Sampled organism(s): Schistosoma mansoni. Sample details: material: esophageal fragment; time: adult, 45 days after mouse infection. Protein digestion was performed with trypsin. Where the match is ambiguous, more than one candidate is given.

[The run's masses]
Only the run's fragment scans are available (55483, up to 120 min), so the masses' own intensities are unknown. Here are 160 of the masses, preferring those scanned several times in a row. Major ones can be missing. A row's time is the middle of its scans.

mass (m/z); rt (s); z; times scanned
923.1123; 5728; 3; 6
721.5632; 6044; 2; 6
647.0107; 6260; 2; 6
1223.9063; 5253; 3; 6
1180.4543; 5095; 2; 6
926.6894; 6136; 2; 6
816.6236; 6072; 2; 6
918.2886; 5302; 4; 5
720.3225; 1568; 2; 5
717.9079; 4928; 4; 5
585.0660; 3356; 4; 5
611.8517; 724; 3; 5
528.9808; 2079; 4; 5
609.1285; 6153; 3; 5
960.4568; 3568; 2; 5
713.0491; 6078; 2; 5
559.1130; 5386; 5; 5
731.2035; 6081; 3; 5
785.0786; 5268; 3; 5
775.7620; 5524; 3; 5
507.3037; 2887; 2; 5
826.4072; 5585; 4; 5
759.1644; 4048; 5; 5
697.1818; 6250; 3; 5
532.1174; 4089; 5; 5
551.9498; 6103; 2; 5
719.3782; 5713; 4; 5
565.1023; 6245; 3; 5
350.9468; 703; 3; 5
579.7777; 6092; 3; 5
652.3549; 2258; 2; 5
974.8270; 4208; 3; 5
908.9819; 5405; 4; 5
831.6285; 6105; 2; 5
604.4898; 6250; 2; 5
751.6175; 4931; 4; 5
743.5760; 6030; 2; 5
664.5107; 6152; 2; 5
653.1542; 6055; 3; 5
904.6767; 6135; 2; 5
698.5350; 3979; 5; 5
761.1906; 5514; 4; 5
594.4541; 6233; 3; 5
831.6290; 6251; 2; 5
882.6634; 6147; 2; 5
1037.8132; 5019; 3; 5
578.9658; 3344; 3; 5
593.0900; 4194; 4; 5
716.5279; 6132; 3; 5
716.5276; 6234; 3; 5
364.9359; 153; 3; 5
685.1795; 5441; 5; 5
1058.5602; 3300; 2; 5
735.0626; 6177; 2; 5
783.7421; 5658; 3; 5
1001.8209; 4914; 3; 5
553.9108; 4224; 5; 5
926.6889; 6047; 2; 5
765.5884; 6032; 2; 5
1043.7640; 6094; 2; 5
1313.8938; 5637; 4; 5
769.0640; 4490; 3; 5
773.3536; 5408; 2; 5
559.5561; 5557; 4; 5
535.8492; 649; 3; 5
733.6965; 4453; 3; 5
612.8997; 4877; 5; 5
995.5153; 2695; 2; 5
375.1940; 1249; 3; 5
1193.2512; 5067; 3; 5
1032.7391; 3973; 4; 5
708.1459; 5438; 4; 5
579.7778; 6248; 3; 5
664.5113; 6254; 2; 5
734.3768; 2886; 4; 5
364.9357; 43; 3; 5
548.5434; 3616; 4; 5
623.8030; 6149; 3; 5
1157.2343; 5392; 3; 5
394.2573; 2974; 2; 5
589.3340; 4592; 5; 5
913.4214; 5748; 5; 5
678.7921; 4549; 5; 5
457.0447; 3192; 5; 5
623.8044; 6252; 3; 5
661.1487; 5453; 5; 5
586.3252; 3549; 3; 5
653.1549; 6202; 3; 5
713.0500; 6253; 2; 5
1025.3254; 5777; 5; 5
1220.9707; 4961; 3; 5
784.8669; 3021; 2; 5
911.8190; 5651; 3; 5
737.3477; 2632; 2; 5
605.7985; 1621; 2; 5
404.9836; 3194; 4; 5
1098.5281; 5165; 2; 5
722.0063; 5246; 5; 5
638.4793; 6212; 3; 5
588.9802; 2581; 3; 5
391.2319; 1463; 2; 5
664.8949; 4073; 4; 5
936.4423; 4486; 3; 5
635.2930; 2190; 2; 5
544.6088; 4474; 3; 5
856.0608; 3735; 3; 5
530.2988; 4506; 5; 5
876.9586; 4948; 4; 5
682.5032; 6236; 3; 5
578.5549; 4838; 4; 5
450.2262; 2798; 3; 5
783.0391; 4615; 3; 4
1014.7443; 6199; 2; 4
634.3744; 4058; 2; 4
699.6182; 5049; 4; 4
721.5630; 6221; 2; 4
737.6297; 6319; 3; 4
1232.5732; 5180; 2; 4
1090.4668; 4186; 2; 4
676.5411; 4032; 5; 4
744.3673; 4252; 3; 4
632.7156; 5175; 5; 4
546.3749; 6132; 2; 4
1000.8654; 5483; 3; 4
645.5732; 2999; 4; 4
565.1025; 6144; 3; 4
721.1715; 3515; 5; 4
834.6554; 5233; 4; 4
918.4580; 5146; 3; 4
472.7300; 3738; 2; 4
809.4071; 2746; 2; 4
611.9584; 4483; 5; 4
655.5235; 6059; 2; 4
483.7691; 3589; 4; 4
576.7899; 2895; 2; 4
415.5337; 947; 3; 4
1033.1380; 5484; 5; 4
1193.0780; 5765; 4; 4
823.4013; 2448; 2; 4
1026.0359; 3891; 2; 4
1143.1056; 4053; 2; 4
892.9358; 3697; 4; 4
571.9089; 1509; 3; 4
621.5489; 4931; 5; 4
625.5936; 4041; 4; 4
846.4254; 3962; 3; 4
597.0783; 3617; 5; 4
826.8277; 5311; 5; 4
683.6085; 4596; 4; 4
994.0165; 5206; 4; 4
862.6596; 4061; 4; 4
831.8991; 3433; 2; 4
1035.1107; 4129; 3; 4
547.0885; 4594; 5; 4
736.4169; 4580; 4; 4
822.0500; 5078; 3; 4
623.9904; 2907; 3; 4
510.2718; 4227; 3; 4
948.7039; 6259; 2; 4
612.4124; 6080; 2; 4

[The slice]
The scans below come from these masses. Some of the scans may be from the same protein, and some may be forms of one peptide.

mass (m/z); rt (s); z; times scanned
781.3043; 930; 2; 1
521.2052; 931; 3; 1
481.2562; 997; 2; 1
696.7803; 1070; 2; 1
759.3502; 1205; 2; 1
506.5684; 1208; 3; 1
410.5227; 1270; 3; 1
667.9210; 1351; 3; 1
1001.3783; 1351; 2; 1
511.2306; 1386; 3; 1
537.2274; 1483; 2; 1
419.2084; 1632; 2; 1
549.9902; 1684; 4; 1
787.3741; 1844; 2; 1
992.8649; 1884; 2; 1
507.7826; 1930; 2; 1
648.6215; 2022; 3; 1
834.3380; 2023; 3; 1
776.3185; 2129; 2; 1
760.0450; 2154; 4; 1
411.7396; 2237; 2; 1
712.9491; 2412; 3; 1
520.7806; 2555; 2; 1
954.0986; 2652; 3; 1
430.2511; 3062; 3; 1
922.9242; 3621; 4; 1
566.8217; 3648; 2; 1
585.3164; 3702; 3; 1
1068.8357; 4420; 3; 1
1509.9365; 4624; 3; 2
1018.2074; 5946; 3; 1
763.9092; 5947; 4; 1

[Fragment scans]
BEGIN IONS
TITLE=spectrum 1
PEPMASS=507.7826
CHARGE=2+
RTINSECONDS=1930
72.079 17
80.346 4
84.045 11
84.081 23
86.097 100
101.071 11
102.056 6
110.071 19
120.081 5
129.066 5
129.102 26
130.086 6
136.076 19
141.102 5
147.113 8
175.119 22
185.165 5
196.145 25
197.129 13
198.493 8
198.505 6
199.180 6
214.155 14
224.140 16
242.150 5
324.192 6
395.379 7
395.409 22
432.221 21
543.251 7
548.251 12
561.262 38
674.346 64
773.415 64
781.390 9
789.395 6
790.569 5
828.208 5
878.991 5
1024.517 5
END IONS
Best match: QLVLEQER 0.99
Peak assignments: y1+ at 175.119 | y3+ at 432.221 | y4+ at 561.262 | y5+ at 674.346 | y6+ at 773.415 | b2+ at 242.150 | y4-H2O+ at 543.251 | b2-H2O+ at 224.140 | b3-NH3+ at 324.192 | a1+ at 101.071 | a2+ at 214.155 | V immonium at 72.079 | E-H2O immonium at 84.045 | L/I immonium at 86.097 | E immonium at 102.056

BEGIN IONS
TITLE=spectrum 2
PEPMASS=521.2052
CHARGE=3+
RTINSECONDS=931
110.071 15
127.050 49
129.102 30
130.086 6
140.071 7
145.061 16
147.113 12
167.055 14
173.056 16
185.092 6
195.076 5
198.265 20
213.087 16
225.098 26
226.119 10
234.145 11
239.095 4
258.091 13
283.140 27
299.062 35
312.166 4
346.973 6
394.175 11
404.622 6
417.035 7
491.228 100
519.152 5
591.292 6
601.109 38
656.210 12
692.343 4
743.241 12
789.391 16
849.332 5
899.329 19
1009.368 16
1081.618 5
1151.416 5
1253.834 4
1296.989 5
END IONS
Best match: GDGVSHC[Carbamidomethyl]ENDPC[Carbamidomethyl]SK 0.99
Peak assignments: y1+ at 147.113 | y2+ at 234.145 | y3+ at 394.175 | y4+ at 491.228 | y7+ at 849.332 | y8+ at 1009.368 | b2+ at 173.056 | y1-H2O+ at 129.102 | y1-NH3+ at 130.086 | b11-NH3+ at 1151.416 | a2+ at 145.061 | int. C[Carbamidomethyl]END at 519.152 | H immonium at 110.071

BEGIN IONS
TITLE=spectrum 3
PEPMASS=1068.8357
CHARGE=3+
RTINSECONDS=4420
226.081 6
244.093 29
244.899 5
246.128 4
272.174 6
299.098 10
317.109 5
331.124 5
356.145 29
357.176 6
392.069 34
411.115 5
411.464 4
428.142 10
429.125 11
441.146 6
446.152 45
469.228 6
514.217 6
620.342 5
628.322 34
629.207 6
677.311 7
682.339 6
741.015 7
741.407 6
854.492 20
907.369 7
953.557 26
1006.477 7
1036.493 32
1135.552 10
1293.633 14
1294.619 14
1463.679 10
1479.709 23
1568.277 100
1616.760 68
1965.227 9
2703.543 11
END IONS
Best match: DSNEISNFPEEINVHWSAVAESESC[Carbamidomethyl]LLK 0.90
Peak assignments: y5+ at 620.342 | y9+ at 1036.493 | y10+ at 1135.552 | y12+ at 1293.633 | y13+ at 1479.709 | y14+ at 1616.760 | b3+ at 317.109 | b4+ at 446.152 | b8+ at 907.369 | b3-H2O+ at 299.098 | b4-H2O+ at 428.142 | b4-NH3+ at 429.125 | int. SNE at 331.124 | int. PEE at 356.145 | int. NEI at 357.176 | int. PEEI at 469.228 | int. PEEINV at 682.339

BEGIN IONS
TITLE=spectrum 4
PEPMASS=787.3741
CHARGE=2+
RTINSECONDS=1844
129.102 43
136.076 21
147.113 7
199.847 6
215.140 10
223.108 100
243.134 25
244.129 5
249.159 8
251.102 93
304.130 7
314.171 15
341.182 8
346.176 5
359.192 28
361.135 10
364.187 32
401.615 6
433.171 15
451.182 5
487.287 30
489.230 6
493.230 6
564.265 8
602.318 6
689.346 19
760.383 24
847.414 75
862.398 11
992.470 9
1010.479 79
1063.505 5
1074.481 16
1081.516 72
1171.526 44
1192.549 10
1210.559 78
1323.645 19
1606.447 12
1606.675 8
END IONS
Best match: SYIEAYSASDKPDK 0.99
Peak assignments: y1+ at 147.113 | y3+ at 359.192 | y4+ at 487.287 | y5+ at 602.318 | y6+ at 689.346 | y7+ at 760.383 | y8+ at 847.414 | y9+ at 1010.479 | y10+ at 1081.516 | y11+ at 1210.559 | y12+ at 1323.645 | b2+ at 251.102 | b3+ at 364.187 | b4+ at 493.230 | b5+ at 564.265 | y1-H2O+ at 129.102 | y2-H2O+ at 244.129 | y3-H2O+ at 341.182 | y9-H2O+ at 992.470 | y10-H2O+ at 1063.505 | y11-H2O+ at 1192.549 | b3-H2O+ at 346.176 | a2+ at 223.108 | int. IE-CO at 215.140 | int. IE at 243.134 | int. IEA at 314.171 | int. SASD at 361.135 | int. EAYS at 451.182 | Y immonium at 136.076

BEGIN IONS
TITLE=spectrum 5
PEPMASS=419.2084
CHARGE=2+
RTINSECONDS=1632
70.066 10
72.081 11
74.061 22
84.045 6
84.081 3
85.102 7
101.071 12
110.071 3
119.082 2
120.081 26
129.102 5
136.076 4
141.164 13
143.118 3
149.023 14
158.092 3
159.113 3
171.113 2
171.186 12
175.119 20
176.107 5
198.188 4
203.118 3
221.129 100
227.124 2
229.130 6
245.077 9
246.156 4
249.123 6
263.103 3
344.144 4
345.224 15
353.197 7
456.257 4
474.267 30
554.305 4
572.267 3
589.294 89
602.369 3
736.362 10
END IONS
Best match: TFDEVAR 0.99
Peak assignments: y1+ at 175.119 | y2+ at 246.156 | y3+ at 345.224 | y4+ at 474.267 | y5+ at 589.294 | y6+ at 736.362 | b2+ at 249.123 | y1-NH3+ at 158.092 | y2-NH3+ at 229.130 | y4-H2O+ at 456.257 | y5-NH3+ at 572.267 | a1+ at 74.061 | a2+ at 221.129 | int. VA-CO at 143.118 | int. VA at 171.113 | int. DE at 245.077 | int. FD at 263.103 | int. DEV at 344.144 | V immonium at 72.081 | E-H2O immonium at 84.045 | F immonium at 120.081

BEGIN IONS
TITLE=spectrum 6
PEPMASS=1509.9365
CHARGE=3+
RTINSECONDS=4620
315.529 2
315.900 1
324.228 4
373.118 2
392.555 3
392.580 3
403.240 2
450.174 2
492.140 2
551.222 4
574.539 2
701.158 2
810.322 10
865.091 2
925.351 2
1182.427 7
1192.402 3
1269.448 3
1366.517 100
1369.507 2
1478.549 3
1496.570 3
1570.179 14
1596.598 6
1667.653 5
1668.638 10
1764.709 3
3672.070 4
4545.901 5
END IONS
Best match: GYC[Carbamidomethyl]SEDC[Carbamidomethyl]SAPDGSC[Carbamidomethyl]NLFC[Carbamidomethyl]VDEPLLLATEPSPC[Carbamidomethyl]DC[Carbamidomethyl]VTC[Carbamidomethyl]DR as its M+1 isotope 0.50 or GYC[Carbamidomethyl]SEDC[Carbamidomethyl]SAPDGSC[Carbamidomethyl]N[Deamidated]LFC[Carbamidomethyl]VDEPLLLATEPSPC[Carbamidomethyl]DC[Carbamidomethyl]VTC[Carbamidomethyl]DR 0.05
A deamidated peptide is hard to tell from a heavier isotope of the unmodified one.
Peak assignments, taking the likeliest candidate: y3+ at 450.174 | y4+ at 551.222 | y6+ at 810.322 | y7+ at 925.351 | y9+ at 1182.427 | y10+ at 1269.448 | y11+ at 1366.517 | y13+ at 1596.598 | y14+ at 1667.653 | y12-NH3+ at 1478.549 | int. PLL at 324.228 | int. PC[Carbamidomethyl]D at 373.118 | int. C[Carbamidomethyl]SED at 492.140

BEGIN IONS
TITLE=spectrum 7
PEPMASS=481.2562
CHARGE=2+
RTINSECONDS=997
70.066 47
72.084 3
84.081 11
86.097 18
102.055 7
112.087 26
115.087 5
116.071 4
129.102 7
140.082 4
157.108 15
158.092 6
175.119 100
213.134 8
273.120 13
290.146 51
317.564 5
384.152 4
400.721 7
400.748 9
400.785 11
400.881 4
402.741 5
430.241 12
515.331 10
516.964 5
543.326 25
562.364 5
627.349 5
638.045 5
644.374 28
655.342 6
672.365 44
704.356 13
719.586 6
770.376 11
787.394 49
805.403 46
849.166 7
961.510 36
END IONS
Best match: RTTALEDR 0.99
Peak assignments: y1+ at 175.119 | y2+ at 290.146 | y6+ at 704.356 | y7+ at 805.403 | b4+ at 430.241 | b5+ at 543.326 | b6+ at 672.365 | b7+ at 787.394 | y1-H2O+ at 157.108 | y1-NH3+ at 158.092 | y2-NH3+ at 273.120 | b6-NH3+ at 655.342 | a5+ at 515.331 | a6+ at 644.374 | precursor+ at 961.510 | L/I immonium at 86.097 | E immonium at 102.055 | R-NH3 immonium at 112.087

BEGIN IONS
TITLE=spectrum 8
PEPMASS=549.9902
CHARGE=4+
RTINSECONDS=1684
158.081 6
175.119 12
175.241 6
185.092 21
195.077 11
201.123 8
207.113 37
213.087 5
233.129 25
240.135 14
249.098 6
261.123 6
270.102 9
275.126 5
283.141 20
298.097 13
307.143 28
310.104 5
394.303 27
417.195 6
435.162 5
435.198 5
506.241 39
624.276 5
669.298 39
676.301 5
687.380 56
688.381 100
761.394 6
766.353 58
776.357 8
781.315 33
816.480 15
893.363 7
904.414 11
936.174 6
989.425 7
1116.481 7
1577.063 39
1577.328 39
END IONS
Best match: ETDLC[Carbamidomethyl]HHIQC[Carbamidomethyl]HPYAQC[Carbamidomethyl]K 0.90
Peak assignments: y2+ at 307.143 | y3+ at 435.198 | y4+ at 506.241 | y5+ at 669.298 | y6+ at 766.353 | b7+ at 893.363 | b2-H2O+ at 213.087 | b9-H2O+ at 1116.481

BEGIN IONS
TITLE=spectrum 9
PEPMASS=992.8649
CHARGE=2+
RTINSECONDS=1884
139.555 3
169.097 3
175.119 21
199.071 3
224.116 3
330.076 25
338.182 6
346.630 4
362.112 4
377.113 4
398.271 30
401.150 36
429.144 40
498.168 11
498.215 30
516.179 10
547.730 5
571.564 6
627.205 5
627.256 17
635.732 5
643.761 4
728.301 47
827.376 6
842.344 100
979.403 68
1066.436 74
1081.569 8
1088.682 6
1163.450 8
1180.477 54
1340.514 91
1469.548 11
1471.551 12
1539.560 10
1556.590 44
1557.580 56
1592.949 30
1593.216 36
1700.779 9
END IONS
Best match: C[Pyro-carbamidomethyl]DAVSEC[Carbamidomethyl]NSHNTEC[Carbamidomethyl]YR 0.70
Peak assignments: y1+ at 175.119 | y2+ at 338.182 | y3+ at 498.215 | y4+ at 627.256 | y5+ at 728.301 | y6+ at 842.344 | y7+ at 979.403 | y8+ at 1066.436 | y9+ at 1180.477 | y10+ at 1340.514 | y11+ at 1469.548 | y12+ at 1556.590 | b3+ at 330.076 | b4+ at 429.144 | b5+ at 516.179 | y9-NH3+ at 1163.450 | y12-NH3+ at 1539.560 | b5-H2O+ at 498.168 | b6-H2O+ at 627.205 | a4+ at 401.150 | int. C[Carbamidomethyl]NS at 362.112 | int. SEC[Carbamidomethyl] at 377.113 | y12+ iso1 at 1557.580

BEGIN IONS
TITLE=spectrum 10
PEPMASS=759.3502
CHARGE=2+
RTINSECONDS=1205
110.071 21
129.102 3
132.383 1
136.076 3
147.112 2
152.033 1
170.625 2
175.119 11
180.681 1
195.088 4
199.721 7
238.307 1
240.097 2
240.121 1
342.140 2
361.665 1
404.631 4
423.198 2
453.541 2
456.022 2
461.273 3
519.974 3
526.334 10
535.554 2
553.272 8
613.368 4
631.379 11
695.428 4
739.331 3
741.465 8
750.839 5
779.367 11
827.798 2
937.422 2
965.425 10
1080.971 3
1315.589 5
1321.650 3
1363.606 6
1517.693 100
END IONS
Best match: HGEVC[Carbamidomethyl]RPEGASYR 0.90
Peak assignments: y1+ at 175.119 | y5+ at 553.272 | y7+ at 779.367 | b2+ at 195.088 | b4+ at 423.198 | b6+ at 739.331 | b8+ at 965.425 | y12-NH3+ at 1363.606 | precursor-NH3++ at 750.839 | precursor+ at 1517.693 | H immonium at 110.071 | Y immonium at 136.076

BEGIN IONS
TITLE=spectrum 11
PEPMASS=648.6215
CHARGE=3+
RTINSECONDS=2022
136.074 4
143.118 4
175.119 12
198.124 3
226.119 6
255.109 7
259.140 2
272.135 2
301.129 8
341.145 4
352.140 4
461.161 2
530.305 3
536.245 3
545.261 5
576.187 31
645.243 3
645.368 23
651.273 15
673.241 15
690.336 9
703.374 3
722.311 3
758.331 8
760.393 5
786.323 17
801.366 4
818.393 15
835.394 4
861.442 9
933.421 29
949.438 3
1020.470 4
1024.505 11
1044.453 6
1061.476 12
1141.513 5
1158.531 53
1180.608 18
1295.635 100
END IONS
Best match: HYC[Carbamidomethyl]DPIPQDQC[Carbamidomethyl]QNIR 0.99
Peak assignments: y1+ at 175.119 | y4+ at 530.305 | y5+ at 690.336 | y6+ at 818.393 | y7+ at 933.421 | y8+ at 1061.476 | y9+ at 1158.531 | b2+ at 301.129 | b3+ at 461.161 | b4+ at 576.187 | b5+ at 673.241 | b6+ at 786.323 | y6-NH3+ at 801.366 | y8-NH3+ at 1044.453 | y9-NH3+ at 1141.513 | a5+ at 645.243 | a6+ at 758.331 | int. PQ-CO at 198.124 | int. PQ at 226.119 | int. PQD at 341.145 | Y immonium at 136.074

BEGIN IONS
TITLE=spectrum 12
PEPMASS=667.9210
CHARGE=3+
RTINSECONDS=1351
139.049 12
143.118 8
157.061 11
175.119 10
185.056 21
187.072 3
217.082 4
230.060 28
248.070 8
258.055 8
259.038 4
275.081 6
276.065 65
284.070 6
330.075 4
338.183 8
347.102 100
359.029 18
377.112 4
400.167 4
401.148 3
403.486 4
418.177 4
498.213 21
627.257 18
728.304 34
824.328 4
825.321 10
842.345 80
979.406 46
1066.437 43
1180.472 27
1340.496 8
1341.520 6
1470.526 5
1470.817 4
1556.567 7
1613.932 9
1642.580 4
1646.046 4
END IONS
Best match: C[Carbamidomethyl]DAVSEC[Carbamidomethyl]NSHNTEC[Carbamidomethyl]YR 0.99
Peak assignments: y1+ at 175.119 | y2+ at 338.183 | y3+ at 498.213 | y4+ at 627.257 | y5+ at 728.304 | y6+ at 842.345 | y7+ at 979.406 | y8+ at 1066.437 | y9+ at 1180.472 | b2+ at 276.065 | b3+ at 347.102 | y6-H2O+ at 824.328 | y6-NH3+ at 825.321 | b2-H2O+ at 258.055 | a2+ at 248.070 | int. DA at 187.072 | int. SE at 217.082 | int. C[Carbamidomethyl]N at 275.081 | int. SEC[Carbamidomethyl] at 377.112

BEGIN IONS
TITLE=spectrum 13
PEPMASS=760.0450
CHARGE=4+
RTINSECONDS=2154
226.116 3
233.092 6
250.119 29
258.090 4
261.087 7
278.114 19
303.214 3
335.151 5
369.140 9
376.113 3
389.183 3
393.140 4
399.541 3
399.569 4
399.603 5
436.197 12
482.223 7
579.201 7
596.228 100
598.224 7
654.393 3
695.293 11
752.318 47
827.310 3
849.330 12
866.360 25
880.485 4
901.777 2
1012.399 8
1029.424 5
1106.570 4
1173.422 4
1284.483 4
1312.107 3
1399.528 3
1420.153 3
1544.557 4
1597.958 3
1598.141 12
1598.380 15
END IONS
Best match: NYDPC[Carbamidomethyl]SHVQC[Carbamidomethyl]HYDATC[Carbamidomethyl]YNGVC[Carbamidomethyl]TC[Carbamidomethyl]R 0.90
Peak assignments: y2+ at 335.151 | y3+ at 436.197 | y4+ at 596.228 | y5+ at 695.293 | y6+ at 752.318 | y7+ at 866.360 | y8+ at 1029.424 | b2+ at 278.114 | b3+ at 393.140 | y4-NH3+ at 579.201 | y7-NH3+ at 849.330 | y8-NH3+ at 1012.399 | b2-NH3+ at 261.087 | b3-NH3+ at 376.113 | b12-NH3+ at 1544.557 | a2+ at 250.119 | int. PC[Carbamidomethyl] at 258.090

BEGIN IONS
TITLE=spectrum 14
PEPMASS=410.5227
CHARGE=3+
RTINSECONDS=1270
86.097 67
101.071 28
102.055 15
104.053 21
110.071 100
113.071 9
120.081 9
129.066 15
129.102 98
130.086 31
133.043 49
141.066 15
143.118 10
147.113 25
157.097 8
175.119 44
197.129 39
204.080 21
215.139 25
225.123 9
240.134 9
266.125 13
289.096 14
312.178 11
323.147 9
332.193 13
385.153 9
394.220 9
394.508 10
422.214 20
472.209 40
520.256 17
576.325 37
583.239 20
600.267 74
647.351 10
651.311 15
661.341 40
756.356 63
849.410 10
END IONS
Best match: ELC[Carbamidomethyl]AGVQC[Carbamidomethyl]HR 0.99
Peak assignments: y1+ at 175.119 | y2+ at 312.178 | y3+ at 472.209 | y4+ at 600.267 | y6+ at 756.356 | y4-NH3+ at 583.239 | b2-H2O+ at 225.123 | b3-H2O+ at 385.153 | a1+ at 102.055 | a2+ at 215.139 | int. AG at 129.066 | int. GV-CO at 129.102 | int. GV at 157.097 | int. QC[Carbamidomethyl] at 289.096 | L/I immonium at 86.097 | Q immonium at 101.071 | H immonium at 110.071 | C(cam) immonium at 133.043

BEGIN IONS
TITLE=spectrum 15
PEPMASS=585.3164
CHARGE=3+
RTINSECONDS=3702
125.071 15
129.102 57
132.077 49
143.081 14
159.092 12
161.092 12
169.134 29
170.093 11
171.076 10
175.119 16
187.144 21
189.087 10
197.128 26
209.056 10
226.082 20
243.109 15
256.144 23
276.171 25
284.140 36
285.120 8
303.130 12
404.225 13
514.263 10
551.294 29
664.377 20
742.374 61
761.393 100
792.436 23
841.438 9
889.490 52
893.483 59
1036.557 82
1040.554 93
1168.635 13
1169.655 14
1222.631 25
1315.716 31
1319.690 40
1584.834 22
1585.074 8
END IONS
Best match: NQPVFKFTQLFTQR 0.99
Peak assignments: y1+ at 175.119 | y3+ at 404.225 | y4+ at 551.294 | y5+ at 664.377 | y6+ at 792.436 | y7+ at 893.483 | y8+ at 1040.554 | y10+ at 1315.716 | b2+ at 243.109 | b2-NH3+ at 226.082

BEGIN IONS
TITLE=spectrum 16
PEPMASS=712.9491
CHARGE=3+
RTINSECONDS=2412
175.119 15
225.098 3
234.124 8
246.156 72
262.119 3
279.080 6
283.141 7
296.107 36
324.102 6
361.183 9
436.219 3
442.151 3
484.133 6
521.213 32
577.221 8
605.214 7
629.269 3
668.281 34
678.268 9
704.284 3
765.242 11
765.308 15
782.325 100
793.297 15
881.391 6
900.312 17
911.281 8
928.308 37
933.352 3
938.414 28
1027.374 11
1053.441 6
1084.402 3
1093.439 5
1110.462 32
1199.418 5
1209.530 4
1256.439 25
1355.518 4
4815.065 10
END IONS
Best match: C[Carbamidomethyl]YC[Carbamidomethyl]SHGYVGDGVNFC[Carbamidomethyl]DAR 0.99
Peak assignments: y1+ at 175.119 | y2+ at 246.156 | y3+ at 361.183 | y4+ at 521.213 | y5+ at 668.281 | y6+ at 782.325 | y7+ at 881.391 | y8+ at 938.414 | y9+ at 1053.441 | y10+ at 1110.462 | y11+ at 1209.530 | b2+ at 324.102 | b3+ at 484.133 | b6+ at 765.242 | b7+ at 928.308 | b8+ at 1027.374 | b9+ at 1084.402 | b10+ at 1199.418 | b11+ at 1256.439 | b12+ at 1355.518 | b12++ at 678.268 | y10-NH3+ at 1093.439 | a2+ at 296.107 | a7+ at 900.312 | int. SH at 225.098 | int. NF-CO at 234.124 | int. NF at 262.119 | int. C[Carbamidomethyl]SHG at 442.151

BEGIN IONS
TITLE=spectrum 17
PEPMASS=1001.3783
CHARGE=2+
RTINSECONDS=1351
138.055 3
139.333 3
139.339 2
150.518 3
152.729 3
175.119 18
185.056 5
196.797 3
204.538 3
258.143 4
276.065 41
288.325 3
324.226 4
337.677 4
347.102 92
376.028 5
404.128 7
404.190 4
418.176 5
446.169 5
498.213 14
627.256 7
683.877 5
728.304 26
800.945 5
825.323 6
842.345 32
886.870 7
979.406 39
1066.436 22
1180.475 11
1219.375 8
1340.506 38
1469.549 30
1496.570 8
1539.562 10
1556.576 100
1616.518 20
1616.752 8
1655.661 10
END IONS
The same neutral mass as scan 12, in a different charge state and at about the same time. Recurring here: scan 12's y1+, y3+, y4+, y5+, y6+, y7+, y8+ and y9+.
Best match: C[Carbamidomethyl]DAVSEC[Carbamidomethyl]NSHNTEC[Carbamidomethyl]YR 0.99
Peak assignments: y1+ at 175.119 | y3+ at 498.213 | y4+ at 627.256 | y5+ at 728.304 | y6+ at 842.345 | y7+ at 979.406 | y8+ at 1066.436 | y9+ at 1180.475 | y10+ at 1340.506 | y11+ at 1469.549 | y12+ at 1556.576 | y13+ at 1655.661 | b2+ at 276.065 | b3+ at 347.102 | b4+ at 446.169 | y6-NH3+ at 825.323 | y12-NH3+ at 1539.562 | a4+ at 418.176 | int. AVS at 258.143

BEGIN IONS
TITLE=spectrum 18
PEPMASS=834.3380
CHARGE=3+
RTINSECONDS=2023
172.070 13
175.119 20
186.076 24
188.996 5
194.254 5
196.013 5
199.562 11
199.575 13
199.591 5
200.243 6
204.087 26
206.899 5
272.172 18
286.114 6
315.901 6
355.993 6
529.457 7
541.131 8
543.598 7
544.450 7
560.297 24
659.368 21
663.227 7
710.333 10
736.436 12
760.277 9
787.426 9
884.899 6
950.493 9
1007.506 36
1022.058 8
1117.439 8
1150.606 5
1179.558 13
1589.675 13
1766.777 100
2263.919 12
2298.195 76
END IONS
Best match: NGNC[Carbamidomethyl]EC[Carbamidomethyl]PPDYDGDGYQVC[Carbamidomethyl]KPR 0.99
Peak assignments: y1+ at 175.119 | y2+ at 272.172 | y4+ at 560.297 | y5+ at 659.368 | y6+ at 787.426 | y7+ at 950.493 | y8+ at 1007.506 | y10+ at 1179.558 | y15+ at 1766.777 | b2+ at 172.070 | b3+ at 286.114 | int. PDYDGD at 663.227

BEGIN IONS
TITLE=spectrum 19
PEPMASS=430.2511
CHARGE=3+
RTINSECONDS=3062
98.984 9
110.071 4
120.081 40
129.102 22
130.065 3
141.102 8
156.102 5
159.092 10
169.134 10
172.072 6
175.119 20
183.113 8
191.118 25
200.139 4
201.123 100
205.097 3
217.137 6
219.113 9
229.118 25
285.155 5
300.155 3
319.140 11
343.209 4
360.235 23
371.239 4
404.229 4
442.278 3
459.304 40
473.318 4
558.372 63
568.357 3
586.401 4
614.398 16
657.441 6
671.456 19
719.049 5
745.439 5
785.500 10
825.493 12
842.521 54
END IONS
Best match: DLAFGNIVVGKR 0.99
Peak assignments: y1+ at 175.119 | y3+ at 360.235 | y4+ at 459.304 | y5+ at 558.372 | y6+ at 671.456 | y7+ at 785.500 | y8+ at 842.521 | b2+ at 229.118 | b3+ at 300.155 | y3-NH3+ at 343.209 | y4-NH3+ at 442.278 | y8-NH3+ at 825.493 | a2+ at 201.123 | int. GN at 172.072 | int. AF-CO at 191.118 | int. FG at 205.097 | int. AF at 219.113 | int. GNI at 285.155 | int. FGN at 319.140 | F immonium at 120.081

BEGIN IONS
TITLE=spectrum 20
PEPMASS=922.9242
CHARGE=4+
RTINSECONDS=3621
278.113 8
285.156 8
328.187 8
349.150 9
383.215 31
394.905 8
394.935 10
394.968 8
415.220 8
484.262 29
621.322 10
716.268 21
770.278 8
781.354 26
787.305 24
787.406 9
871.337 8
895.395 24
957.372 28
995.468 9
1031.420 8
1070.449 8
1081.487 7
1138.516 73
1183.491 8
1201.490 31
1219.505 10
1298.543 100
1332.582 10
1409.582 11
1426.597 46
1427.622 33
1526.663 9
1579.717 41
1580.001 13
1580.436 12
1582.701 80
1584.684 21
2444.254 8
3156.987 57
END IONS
Best match: LMPDNTC[Carbamidomethyl]QATSLVDVANYLGVQC[Carbamidomethyl]GSVNC[Carbamidomethyl]HTHAR 0.90
Peak assignments: y3+ at 383.215 | y4+ at 484.262 | y5+ at 621.322 | y6+ at 781.354 | y7+ at 895.395 | y9+ at 1081.487 | y10+ at 1138.516 | y11+ at 1298.543 | y12+ at 1426.597 | y14+ at 1582.701 | b9+ at 1031.420 | b11+ at 1219.505 | b12+ at 1332.582 | y12-NH3+ at 1409.582 | b11-H2O+ at 1201.490 | int. NY at 278.113 | int. VAN at 285.156 | int. LVD at 328.187 | int. ANY at 349.150 | int. SLVD at 415.220 | int. PDNTC[Carbamidomethyl]Q at 716.268

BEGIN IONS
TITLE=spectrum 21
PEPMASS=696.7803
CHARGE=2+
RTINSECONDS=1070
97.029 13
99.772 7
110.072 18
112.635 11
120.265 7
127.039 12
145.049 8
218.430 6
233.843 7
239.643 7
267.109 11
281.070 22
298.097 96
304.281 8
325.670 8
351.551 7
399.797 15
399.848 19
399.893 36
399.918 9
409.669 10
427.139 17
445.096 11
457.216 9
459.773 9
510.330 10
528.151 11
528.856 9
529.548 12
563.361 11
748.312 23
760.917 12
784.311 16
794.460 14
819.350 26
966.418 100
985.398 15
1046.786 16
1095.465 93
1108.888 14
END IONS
Best match: C[Carbamidomethyl]HEFANC[Carbamidomethyl]QNGR 0.90
Peak assignments: y6+ at 748.312 | y7+ at 819.350 | y8+ at 966.418 | y9+ at 1095.465 | b2+ at 298.097 | b3+ at 427.139 | y4-NH3+ at 457.216 | int. HE at 267.109 | H immonium at 110.072

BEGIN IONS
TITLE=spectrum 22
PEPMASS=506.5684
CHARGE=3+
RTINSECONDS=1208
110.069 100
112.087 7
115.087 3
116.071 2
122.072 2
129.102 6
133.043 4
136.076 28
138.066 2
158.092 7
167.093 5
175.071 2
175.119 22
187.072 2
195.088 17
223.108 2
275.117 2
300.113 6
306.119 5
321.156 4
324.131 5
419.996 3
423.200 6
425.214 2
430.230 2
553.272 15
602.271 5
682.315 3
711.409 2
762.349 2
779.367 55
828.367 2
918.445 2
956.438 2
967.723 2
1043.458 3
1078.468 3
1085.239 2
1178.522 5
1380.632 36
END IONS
Same neutral mass as scan 10, at another charge and at about the same time. The peaks in common include that scan's b2+, b4+, y1+, y5+ and y7+.
Best match: HGEVC[Carbamidomethyl]RPEGASYR 0.99
Peak assignments: y1+ at 175.119 | y3+ at 425.214 | y5+ at 553.272 | y6+ at 682.315 | y7+ at 779.367 | y12+ at 1380.632 | b2+ at 195.088 | b3+ at 324.131 | b4+ at 423.200 | y1-NH3+ at 158.092 | y2-NH3+ at 321.156 | y7-NH3+ at 762.349 | y8-NH3+ at 918.445 | y9-NH3+ at 1078.468 | b3-H2O+ at 306.119 | a2+ at 167.093 | int. GE at 187.072 | H immonium at 110.069 | R-NH3 immonium at 112.087 | C(cam) immonium at 133.043 | Y immonium at 136.076

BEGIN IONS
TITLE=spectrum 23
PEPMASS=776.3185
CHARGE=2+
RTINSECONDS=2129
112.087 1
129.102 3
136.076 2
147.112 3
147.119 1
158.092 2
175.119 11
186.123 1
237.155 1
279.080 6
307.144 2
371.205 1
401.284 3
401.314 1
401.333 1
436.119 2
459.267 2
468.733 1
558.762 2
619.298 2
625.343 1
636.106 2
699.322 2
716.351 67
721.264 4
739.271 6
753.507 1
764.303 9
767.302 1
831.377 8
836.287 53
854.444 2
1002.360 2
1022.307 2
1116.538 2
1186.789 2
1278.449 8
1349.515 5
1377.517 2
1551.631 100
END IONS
Best match: C[Pyro-carbamidomethyl]YEERDPC[Carbamidomethyl]ANVR 0.70
Peak assignments: y1+ at 175.119 | y4+ at 459.267 | y5+ at 619.298 | y6+ at 716.351 | y7+ at 831.377 | y9++ at 558.762 | b3+ at 436.119 | b5+ at 721.264 | b6+ at 836.287 | b10+ at 1278.449 | b11+ at 1377.517 | y1-NH3+ at 158.092 | y3-NH3+ at 371.205 | y6-NH3+ at 699.322 | a2+ at 279.080 | precursor+ at 1551.631 | R-NH3 immonium at 112.087 | Y immonium at 136.076

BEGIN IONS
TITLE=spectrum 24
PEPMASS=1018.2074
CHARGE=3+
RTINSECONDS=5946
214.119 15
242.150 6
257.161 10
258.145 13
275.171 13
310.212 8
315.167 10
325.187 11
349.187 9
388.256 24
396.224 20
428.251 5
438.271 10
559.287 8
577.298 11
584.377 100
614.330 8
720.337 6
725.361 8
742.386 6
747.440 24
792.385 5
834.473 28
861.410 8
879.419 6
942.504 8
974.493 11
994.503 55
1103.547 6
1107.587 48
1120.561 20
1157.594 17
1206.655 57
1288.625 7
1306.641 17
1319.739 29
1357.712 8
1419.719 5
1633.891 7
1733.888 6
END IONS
Best match: AAAYSLSQSIQWLSNLIVLC[Carbamidomethyl]SYPVIQK 0.99
Peak assignments: y2+ at 275.171 | y3+ at 388.256 | y5+ at 584.377 | y6+ at 747.440 | y7+ at 834.473 | y8+ at 994.503 | y9+ at 1107.587 | y10+ at 1206.655 | y11+ at 1319.739 | y14+ at 1633.891 | b3+ at 214.119 | b6+ at 577.298 | b8+ at 792.385 | b9+ at 879.419 | b11+ at 1120.561 | b12+ at 1306.641 | b13+ at 1419.719 | b16+ at 1733.888 | y2-H2O+ at 257.161 | y2-NH3+ at 258.145 | b6-H2O+ at 559.287 | b9-H2O+ at 861.410 | b10-H2O+ at 974.493 | b11-NH3+ at 1103.547 | b12-H2O+ at 1288.625 | int. IQ at 242.150 | int. PVI at 310.212 | int. LSN at 315.167 | int. LSNL at 428.251 | int. PVIQ at 438.271

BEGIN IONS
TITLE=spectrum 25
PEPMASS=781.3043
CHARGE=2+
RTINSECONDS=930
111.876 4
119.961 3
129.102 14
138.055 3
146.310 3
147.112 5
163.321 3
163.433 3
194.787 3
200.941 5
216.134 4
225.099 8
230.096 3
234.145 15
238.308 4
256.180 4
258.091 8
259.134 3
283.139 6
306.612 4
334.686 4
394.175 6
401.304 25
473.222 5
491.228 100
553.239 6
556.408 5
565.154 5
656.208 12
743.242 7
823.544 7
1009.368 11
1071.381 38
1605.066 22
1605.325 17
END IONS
Same neutral mass as scan 2, in a different charge state and at about the same time. The peaks in common include scan 2's y1+, y2+, y3+, y4+ and y8+.
Best match: GDGVSHC[Carbamidomethyl]ENDPC[Carbamidomethyl]SK 0.90
Peak assignments: y1+ at 147.112 | y2+ at 234.145 | y3+ at 394.175 | y4+ at 491.228 | y8+ at 1009.368 | b6+ at 553.239 | b10+ at 1071.381 | y1-H2O+ at 129.102 | y2-H2O+ at 216.134 | y4-H2O+ at 473.222 | int. SH at 225.099 | int. PC[Carbamidomethyl]-CO at 230.096 | int. PC[Carbamidomethyl] at 258.091

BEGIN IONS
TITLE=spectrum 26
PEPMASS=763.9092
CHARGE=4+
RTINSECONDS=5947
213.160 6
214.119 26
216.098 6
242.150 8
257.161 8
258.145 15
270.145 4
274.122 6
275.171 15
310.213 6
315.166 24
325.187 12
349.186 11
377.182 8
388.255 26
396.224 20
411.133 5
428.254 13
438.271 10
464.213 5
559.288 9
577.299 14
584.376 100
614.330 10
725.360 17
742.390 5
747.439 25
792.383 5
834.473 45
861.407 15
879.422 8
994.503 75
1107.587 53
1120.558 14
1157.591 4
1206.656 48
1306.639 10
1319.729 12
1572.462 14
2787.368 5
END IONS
Same neutral mass as scan 24, at another charge and at about the same time. Shared peaks include that scan's y3+, y5+, y6+, y7+, y8+, y9+, y10+ and y11+.
Best match: AAAYSLSQSIQWLSNLIVLC[Carbamidomethyl]SYPVIQK 0.99
Peak assignments: y2+ at 275.171 | y3+ at 388.255 | y5+ at 584.376 | y6+ at 747.439 | y7+ at 834.473 | y8+ at 994.503 | y9+ at 1107.587 | y10+ at 1206.656 | y11+ at 1319.729 | b3+ at 214.119 | b4+ at 377.182 | b5+ at 464.213 | b6+ at 577.299 | b8+ at 792.383 | b9+ at 879.422 | b11+ at 1120.558 | b12+ at 1306.639 | y2-H2O+ at 257.161 | y2-NH3+ at 258.145 | b6-H2O+ at 559.288 | b9-H2O+ at 861.407 | a4+ at 349.186 | int. IV at 213.160 | int. SQ at 216.098 | int. IQ at 242.150 | int. LC[Carbamidomethyl] at 274.122 | int. PVI at 310.213 | int. LSN at 315.166 | int. C[Carbamidomethyl]SY at 411.133 | int. LSNL at 428.254 | int. PVIQ at 438.271

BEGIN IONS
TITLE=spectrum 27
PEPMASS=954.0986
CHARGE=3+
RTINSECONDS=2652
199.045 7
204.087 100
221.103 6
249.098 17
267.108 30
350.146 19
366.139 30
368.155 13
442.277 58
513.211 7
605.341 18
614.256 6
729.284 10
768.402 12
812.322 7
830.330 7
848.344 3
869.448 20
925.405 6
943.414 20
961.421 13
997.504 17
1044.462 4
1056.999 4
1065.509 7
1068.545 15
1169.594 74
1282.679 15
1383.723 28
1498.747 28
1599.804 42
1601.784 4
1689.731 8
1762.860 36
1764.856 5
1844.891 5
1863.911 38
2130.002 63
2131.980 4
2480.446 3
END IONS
Best match: EHTYTDTITAQTYYPLGR with O-linked sugar of composition HexNAc2Hex2 (+730.264 Da) (unlocalised) 0.90
Peak assignments: y4+ at 442.277 | y5+ at 605.341 | y6+ at 768.402 | y7+ at 869.448 | y8+ at 997.504 | y9+ at 1068.545 | y10+ at 1169.594 | y11+ at 1282.679 | y12+ at 1383.723 | y13+ at 1498.747 | y14+ at 1599.804 | y15+ at 1762.860 | y16+ at 1863.911 | b2+ at 267.108 | b3+ at 368.155 | b7+ at 848.344 | b8+ at 961.421 | b2-H2O+ at 249.098 | b3-H2O+ at 350.146 | b4-H2O+ at 513.211 | b5-H2O+ at 614.256 | b6-H2O+ at 729.284 | b7-H2O+ at 830.330 | b8-H2O+ at 943.414 | b9-H2O+ at 1044.462 | HexNAc oxonium at 204.087 | HexHexNAc oxonium at 366.139 | Y0++ at 1065.509 | Y0+ at 2130.002

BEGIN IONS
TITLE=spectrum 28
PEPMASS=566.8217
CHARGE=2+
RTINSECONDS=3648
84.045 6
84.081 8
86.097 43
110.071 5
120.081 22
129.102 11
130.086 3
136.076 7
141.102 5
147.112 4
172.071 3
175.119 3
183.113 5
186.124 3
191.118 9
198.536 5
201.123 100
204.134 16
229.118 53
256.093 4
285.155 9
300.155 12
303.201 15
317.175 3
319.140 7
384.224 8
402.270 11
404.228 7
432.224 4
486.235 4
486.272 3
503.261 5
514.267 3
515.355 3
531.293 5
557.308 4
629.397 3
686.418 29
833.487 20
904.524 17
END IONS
Relative to scan 19, the neutral mass is about 156.10 Da lighter. The peaks in common include scan 19's b2+ and b3+. Shifted by that mass: that scan's y3+ to 204.134 (y2+ here), y4+ to 303.201 (y3+ here), y5+ to 402.270 (y4+ here), y6+ to 515.355 (y5+ here), y7+ to 629.397 (y6+ here).
Best match: DLAFGNIVVGK 0.99
Peak assignments: y1+ at 147.112 | y2+ at 204.134 | y3+ at 303.201 | y4+ at 402.270 | y5+ at 515.355 | y6+ at 629.397 | y7+ at 686.418 | y8+ at 833.487 | y9+ at 904.524 | b2+ at 229.118 | b3+ at 300.155 | y1-H2O+ at 129.102 | y1-NH3+ at 130.086 | y2-H2O+ at 186.124 | b5-H2O+ at 486.235 | a2+ at 201.123 | int. GN at 172.071 | int. GNI at 285.155 | int. FGN at 319.140 | int. GNIV at 384.224 | int. FGNI at 432.224 | K-NH3 immonium at 84.081 | L/I immonium at 86.097 | F immonium at 120.081

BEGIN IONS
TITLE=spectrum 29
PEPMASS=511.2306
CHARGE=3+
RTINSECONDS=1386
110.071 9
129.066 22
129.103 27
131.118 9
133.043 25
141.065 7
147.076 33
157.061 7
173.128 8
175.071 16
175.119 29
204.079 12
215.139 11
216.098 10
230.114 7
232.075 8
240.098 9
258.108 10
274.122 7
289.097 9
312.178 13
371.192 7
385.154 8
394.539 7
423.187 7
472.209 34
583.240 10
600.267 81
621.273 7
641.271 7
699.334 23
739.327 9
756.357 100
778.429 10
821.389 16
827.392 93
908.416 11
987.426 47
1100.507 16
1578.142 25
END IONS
Against scan 14, the neutral mass is about 302.12 Da heavier. Shared peaks include scan 14's y1+, y2+, y3+, y4+ and y6+.
Best match: SSQELC[Carbamidomethyl]AGVQC[Carbamidomethyl]HR 0.99
Peak assignments: y1+ at 175.119 | y2+ at 312.178 | y3+ at 472.209 | y4+ at 600.267 | y5+ at 699.334 | y6+ at 756.357 | y7+ at 827.392 | y8+ at 987.426 | y9+ at 1100.507 | b2+ at 175.071 | y4-NH3+ at 583.240 | y6-NH3+ at 739.327 | b2-H2O+ at 157.061 | a2+ at 147.076 | int. AG at 129.066 | int. C[Carbamidomethyl]A-CO at 204.079 | int. SQ at 216.098 | int. QE-CO at 230.114 | int. C[Carbamidomethyl]A at 232.075 | int. QE-H2O at 240.098 | int. QE at 258.108 | int. LC[Carbamidomethyl] at 274.122 | int. QC[Carbamidomethyl] at 289.097 | int. QEL at 371.192 | H immonium at 110.071 | C(cam) immonium at 133.043

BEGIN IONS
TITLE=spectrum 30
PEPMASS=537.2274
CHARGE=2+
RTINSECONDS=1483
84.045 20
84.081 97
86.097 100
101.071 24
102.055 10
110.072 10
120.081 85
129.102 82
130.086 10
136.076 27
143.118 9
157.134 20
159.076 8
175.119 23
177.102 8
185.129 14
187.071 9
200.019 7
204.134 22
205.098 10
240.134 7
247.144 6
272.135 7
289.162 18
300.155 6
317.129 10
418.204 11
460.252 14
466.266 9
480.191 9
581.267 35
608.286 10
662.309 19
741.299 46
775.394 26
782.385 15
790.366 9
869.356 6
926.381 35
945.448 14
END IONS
Best match: FGQC[Carbamidomethyl]YENR 0.99
Peak assignments: y1+ at 175.119 | y2+ at 289.162 | y3+ at 418.204 | y4+ at 581.267 | y5+ at 741.299 | y6+ at 869.356 | y7+ at 926.381 | b2+ at 205.098 | y2-NH3+ at 272.135 | a2+ at 177.102 | E-H2O immonium at 84.045 | Q immonium at 101.071 | E immonium at 102.055 | F immonium at 120.081 | Y immonium at 136.076
Another precursor seems to contribute: KYGC[Carbamidomethyl]VYVGK (2+, m/z 537.28): y2+ at 204.134 | y4+ at 466.266 | b5+ at 608.286 | y7+ at 782.385 | y8+ at 945.448

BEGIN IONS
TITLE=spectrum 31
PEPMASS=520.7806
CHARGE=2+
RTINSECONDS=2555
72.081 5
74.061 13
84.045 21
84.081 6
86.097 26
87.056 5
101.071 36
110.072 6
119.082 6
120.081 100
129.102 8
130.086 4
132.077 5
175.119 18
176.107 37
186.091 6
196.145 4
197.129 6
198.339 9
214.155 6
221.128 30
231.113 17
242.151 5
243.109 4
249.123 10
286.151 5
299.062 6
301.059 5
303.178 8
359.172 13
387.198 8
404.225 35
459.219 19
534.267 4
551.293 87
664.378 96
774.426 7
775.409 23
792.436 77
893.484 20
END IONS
Relative to scan 15, this peptide measures about 713.38 Da lighter. The peaks in common include that scan's y1+, y3+, y4+, y5+, y6+ and y7+.
Best match: FTQLFTQR 0.99
Peak assignments: y1+ at 175.119 | y2+ at 303.178 | y3+ at 404.225 | y4+ at 551.293 | y5+ at 664.378 | y6+ at 792.436 | y7+ at 893.484 | b2+ at 249.123 | y2-NH3+ at 286.151 | y3-NH3+ at 387.198 | y4-NH3+ at 534.267 | y6-H2O+ at 774.426 | y6-NH3+ at 775.409 | b2-H2O+ at 231.113 | b3-H2O+ at 359.172 | a2+ at 221.128 | int. QL-CO at 214.155 | int. QL at 242.151 | T immonium at 74.061 | Q-NH3 immonium at 84.045 | L/I immonium at 86.097 | Q immonium at 101.071 | F immonium at 120.081

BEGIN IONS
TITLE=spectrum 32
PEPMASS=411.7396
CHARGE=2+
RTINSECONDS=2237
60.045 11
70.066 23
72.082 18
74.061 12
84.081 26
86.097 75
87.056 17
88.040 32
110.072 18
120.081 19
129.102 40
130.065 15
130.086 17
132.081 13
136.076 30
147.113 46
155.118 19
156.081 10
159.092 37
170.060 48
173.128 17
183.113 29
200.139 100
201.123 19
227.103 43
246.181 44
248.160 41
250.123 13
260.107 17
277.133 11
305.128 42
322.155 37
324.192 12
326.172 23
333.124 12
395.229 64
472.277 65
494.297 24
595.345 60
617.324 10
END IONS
Best match: NLTVFTK 0.99
Peak assignments: y1+ at 147.113 | y2+ at 248.160 | y3+ at 395.229 | y4+ at 494.297 | y5+ at 595.345 | y1-H2O+ at 129.102 | y1-NH3+ at 130.086 | a1+ at 87.056 | a2+ at 200.139 | V immonium at 72.082 | T immonium at 74.061 | K-NH3 immonium at 84.081 | L/I immonium at 86.097 | F immonium at 120.081

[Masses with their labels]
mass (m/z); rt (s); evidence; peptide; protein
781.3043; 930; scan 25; GDGVSHC[Carbamidomethyl]ENDPC[Carbamidomethyl]SK; Egf-like domain protein (A0A5K4ESR8)
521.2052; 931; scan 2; GDGVSHC[Carbamidomethyl]ENDPC[Carbamidomethyl]SK; Egf-like domain protein (A0A5K4ESR8)
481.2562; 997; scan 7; RTTALEDR; GTP1
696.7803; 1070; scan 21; C[Carbamidomethyl]HEFANC[Carbamidomethyl]QNGR; Egf-like domain protein (A0A5K4ESR8)
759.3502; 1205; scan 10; HGEVC[Carbamidomethyl]RPEGASYR; Egf-like domain protein (A0A5K4ESR8)
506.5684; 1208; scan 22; HGEVC[Carbamidomethyl]RPEGASYR; Egf-like domain protein (A0A5K4ESR8)
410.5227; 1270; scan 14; ELC[Carbamidomethyl]AGVQC[Carbamidomethyl]HR; Egf-like domain protein (A0A5K4ESR8)
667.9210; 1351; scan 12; C[Carbamidomethyl]DAVSEC[Carbamidomethyl]NSHNTEC[Carbamidomethyl]YR; Egf-like domain protein (A0A5K4ESR8)
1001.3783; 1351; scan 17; C[Carbamidomethyl]DAVSEC[Carbamidomethyl]NSHNTEC[Carbamidomethyl]YR; Egf-like domain protein (A0A5K4ESR8)
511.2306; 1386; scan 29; SSQELC[Carbamidomethyl]AGVQC[Carbamidomethyl]HR; Egf-like domain protein (A0A5K4ESR8)
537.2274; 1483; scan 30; FGQC[Carbamidomethyl]YENR; Egf-like domain protein (A0A5K4ESR8)
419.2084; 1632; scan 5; TFDEVAR; GTP1
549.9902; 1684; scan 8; ETDLC[Carbamidomethyl]HHIQC[Carbamidomethyl]HPYAQC[Carbamidomethyl]K; Egf-like domain protein (A0A5K4ESR8)
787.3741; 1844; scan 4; SYIEAYSASDKPDK; Egf-like domain protein (A0A5K4ESR8)
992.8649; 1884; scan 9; C[Pyro-carbamidomethyl]DAVSEC[Carbamidomethyl]NSHNTEC[Carbamidomethyl]YR (uncertain); Egf-like domain protein (A0A5K4ESR8), if the peptide is right
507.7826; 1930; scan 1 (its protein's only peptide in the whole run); QLVLEQER; Putative oxysterol-binding protein 1 (G4VD90) (rests on one peptide)
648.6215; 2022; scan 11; HYC[Carbamidomethyl]DPIPQDQC[Carbamidomethyl]QNIR; Egf-like domain protein (A0A5K4ESR8)
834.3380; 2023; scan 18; NGNC[Carbamidomethyl]EC[Carbamidomethyl]PPDYDGDGYQVC[Carbamidomethyl]KPR; Egf-like domain protein (A0A5K4ESR8)
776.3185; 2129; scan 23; C[Pyro-carbamidomethyl]YEERDPC[Carbamidomethyl]ANVR (uncertain); Egf-like domain protein (A0A5K4ESR8), if the peptide is right
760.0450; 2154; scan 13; NYDPC[Carbamidomethyl]SHVQC[Carbamidomethyl]HYDATC[Carbamidomethyl]YNGVC[Carbamidomethyl]TC[Carbamidomethyl]R; Egf-like domain protein (A0A5K4ESR8)
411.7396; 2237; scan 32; NLTVFTK; GTP1
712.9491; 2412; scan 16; C[Carbamidomethyl]YC[Carbamidomethyl]SHGYVGDGVNFC[Carbamidomethyl]DAR; Egf-like domain protein (A0A5K4ESR8)
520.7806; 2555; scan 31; FTQLFTQR; GTP1
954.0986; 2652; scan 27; EHTYTDTITAQTYYPLGR and O-linked sugar of composition HexNAc2Hex2 (+730.264 Da), position not fixed by the fragments; Egf-like domain protein (A0A5K4ESR8)
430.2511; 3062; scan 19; DLAFGNIVVGKR; GTP1
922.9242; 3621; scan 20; LMPDNTC[Carbamidomethyl]QATSLVDVANYLGVQC[Carbamidomethyl]GSVNC[Carbamidomethyl]HTHAR; Egf-like domain protein (A0A5K4ESR8)
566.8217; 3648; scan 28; DLAFGNIVVGK; GTP1
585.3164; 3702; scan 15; NQPVFKFTQLFTQR; GTP1
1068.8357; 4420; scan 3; DSNEISNFPEEINVHWSAVAESESC[Carbamidomethyl]LLK; Egf-like domain protein (A0A5K4ESR8)
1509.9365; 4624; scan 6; GYC[Carbamidomethyl]SEDC[Carbamidomethyl]SAPDGSC[Carbamidomethyl]NLFC[Carbamidomethyl]VDEPLLLATEPSPC[Carbamidomethyl]DC[Carbamidomethyl]VTC[Carbamidomethyl]DR as its M+1 isotope (uncertain); Egf-like domain protein (A0A5K4ESR8), if the peptide is right
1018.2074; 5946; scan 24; AAAYSLSQSIQWLSNLIVLC[Carbamidomethyl]SYPVIQK; GTP1
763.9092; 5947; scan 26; AAAYSLSQSIQWLSNLIVLC[Carbamidomethyl]SYPVIQK; GTP1

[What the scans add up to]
- Scans 2, 3, 4, 8, 10, 11, 12, 13, 14, 16, 17, 18, 20, 21, 22, 25, 27, 29 and 30: 16 peptides of Egf-like domain protein (A0A5K4ESR8). These scans cover residues 419-436, 489-504, 676-689, 718-745, 803-815, 824-856, 873-886, 956-1000, 1015-1031, 1197-1222 and 1279-1317 of its 2155 residues. Scans 6, 9 and 23 may belong here too.
- Scans 5, 7, 15, 19, 24, 26, 28, 31 and 32: 8 peptides of Glucose transport protein (GTP1, Q26579). These scans cover residues 251-264, 406-432 and 464-496 of its 521 residues.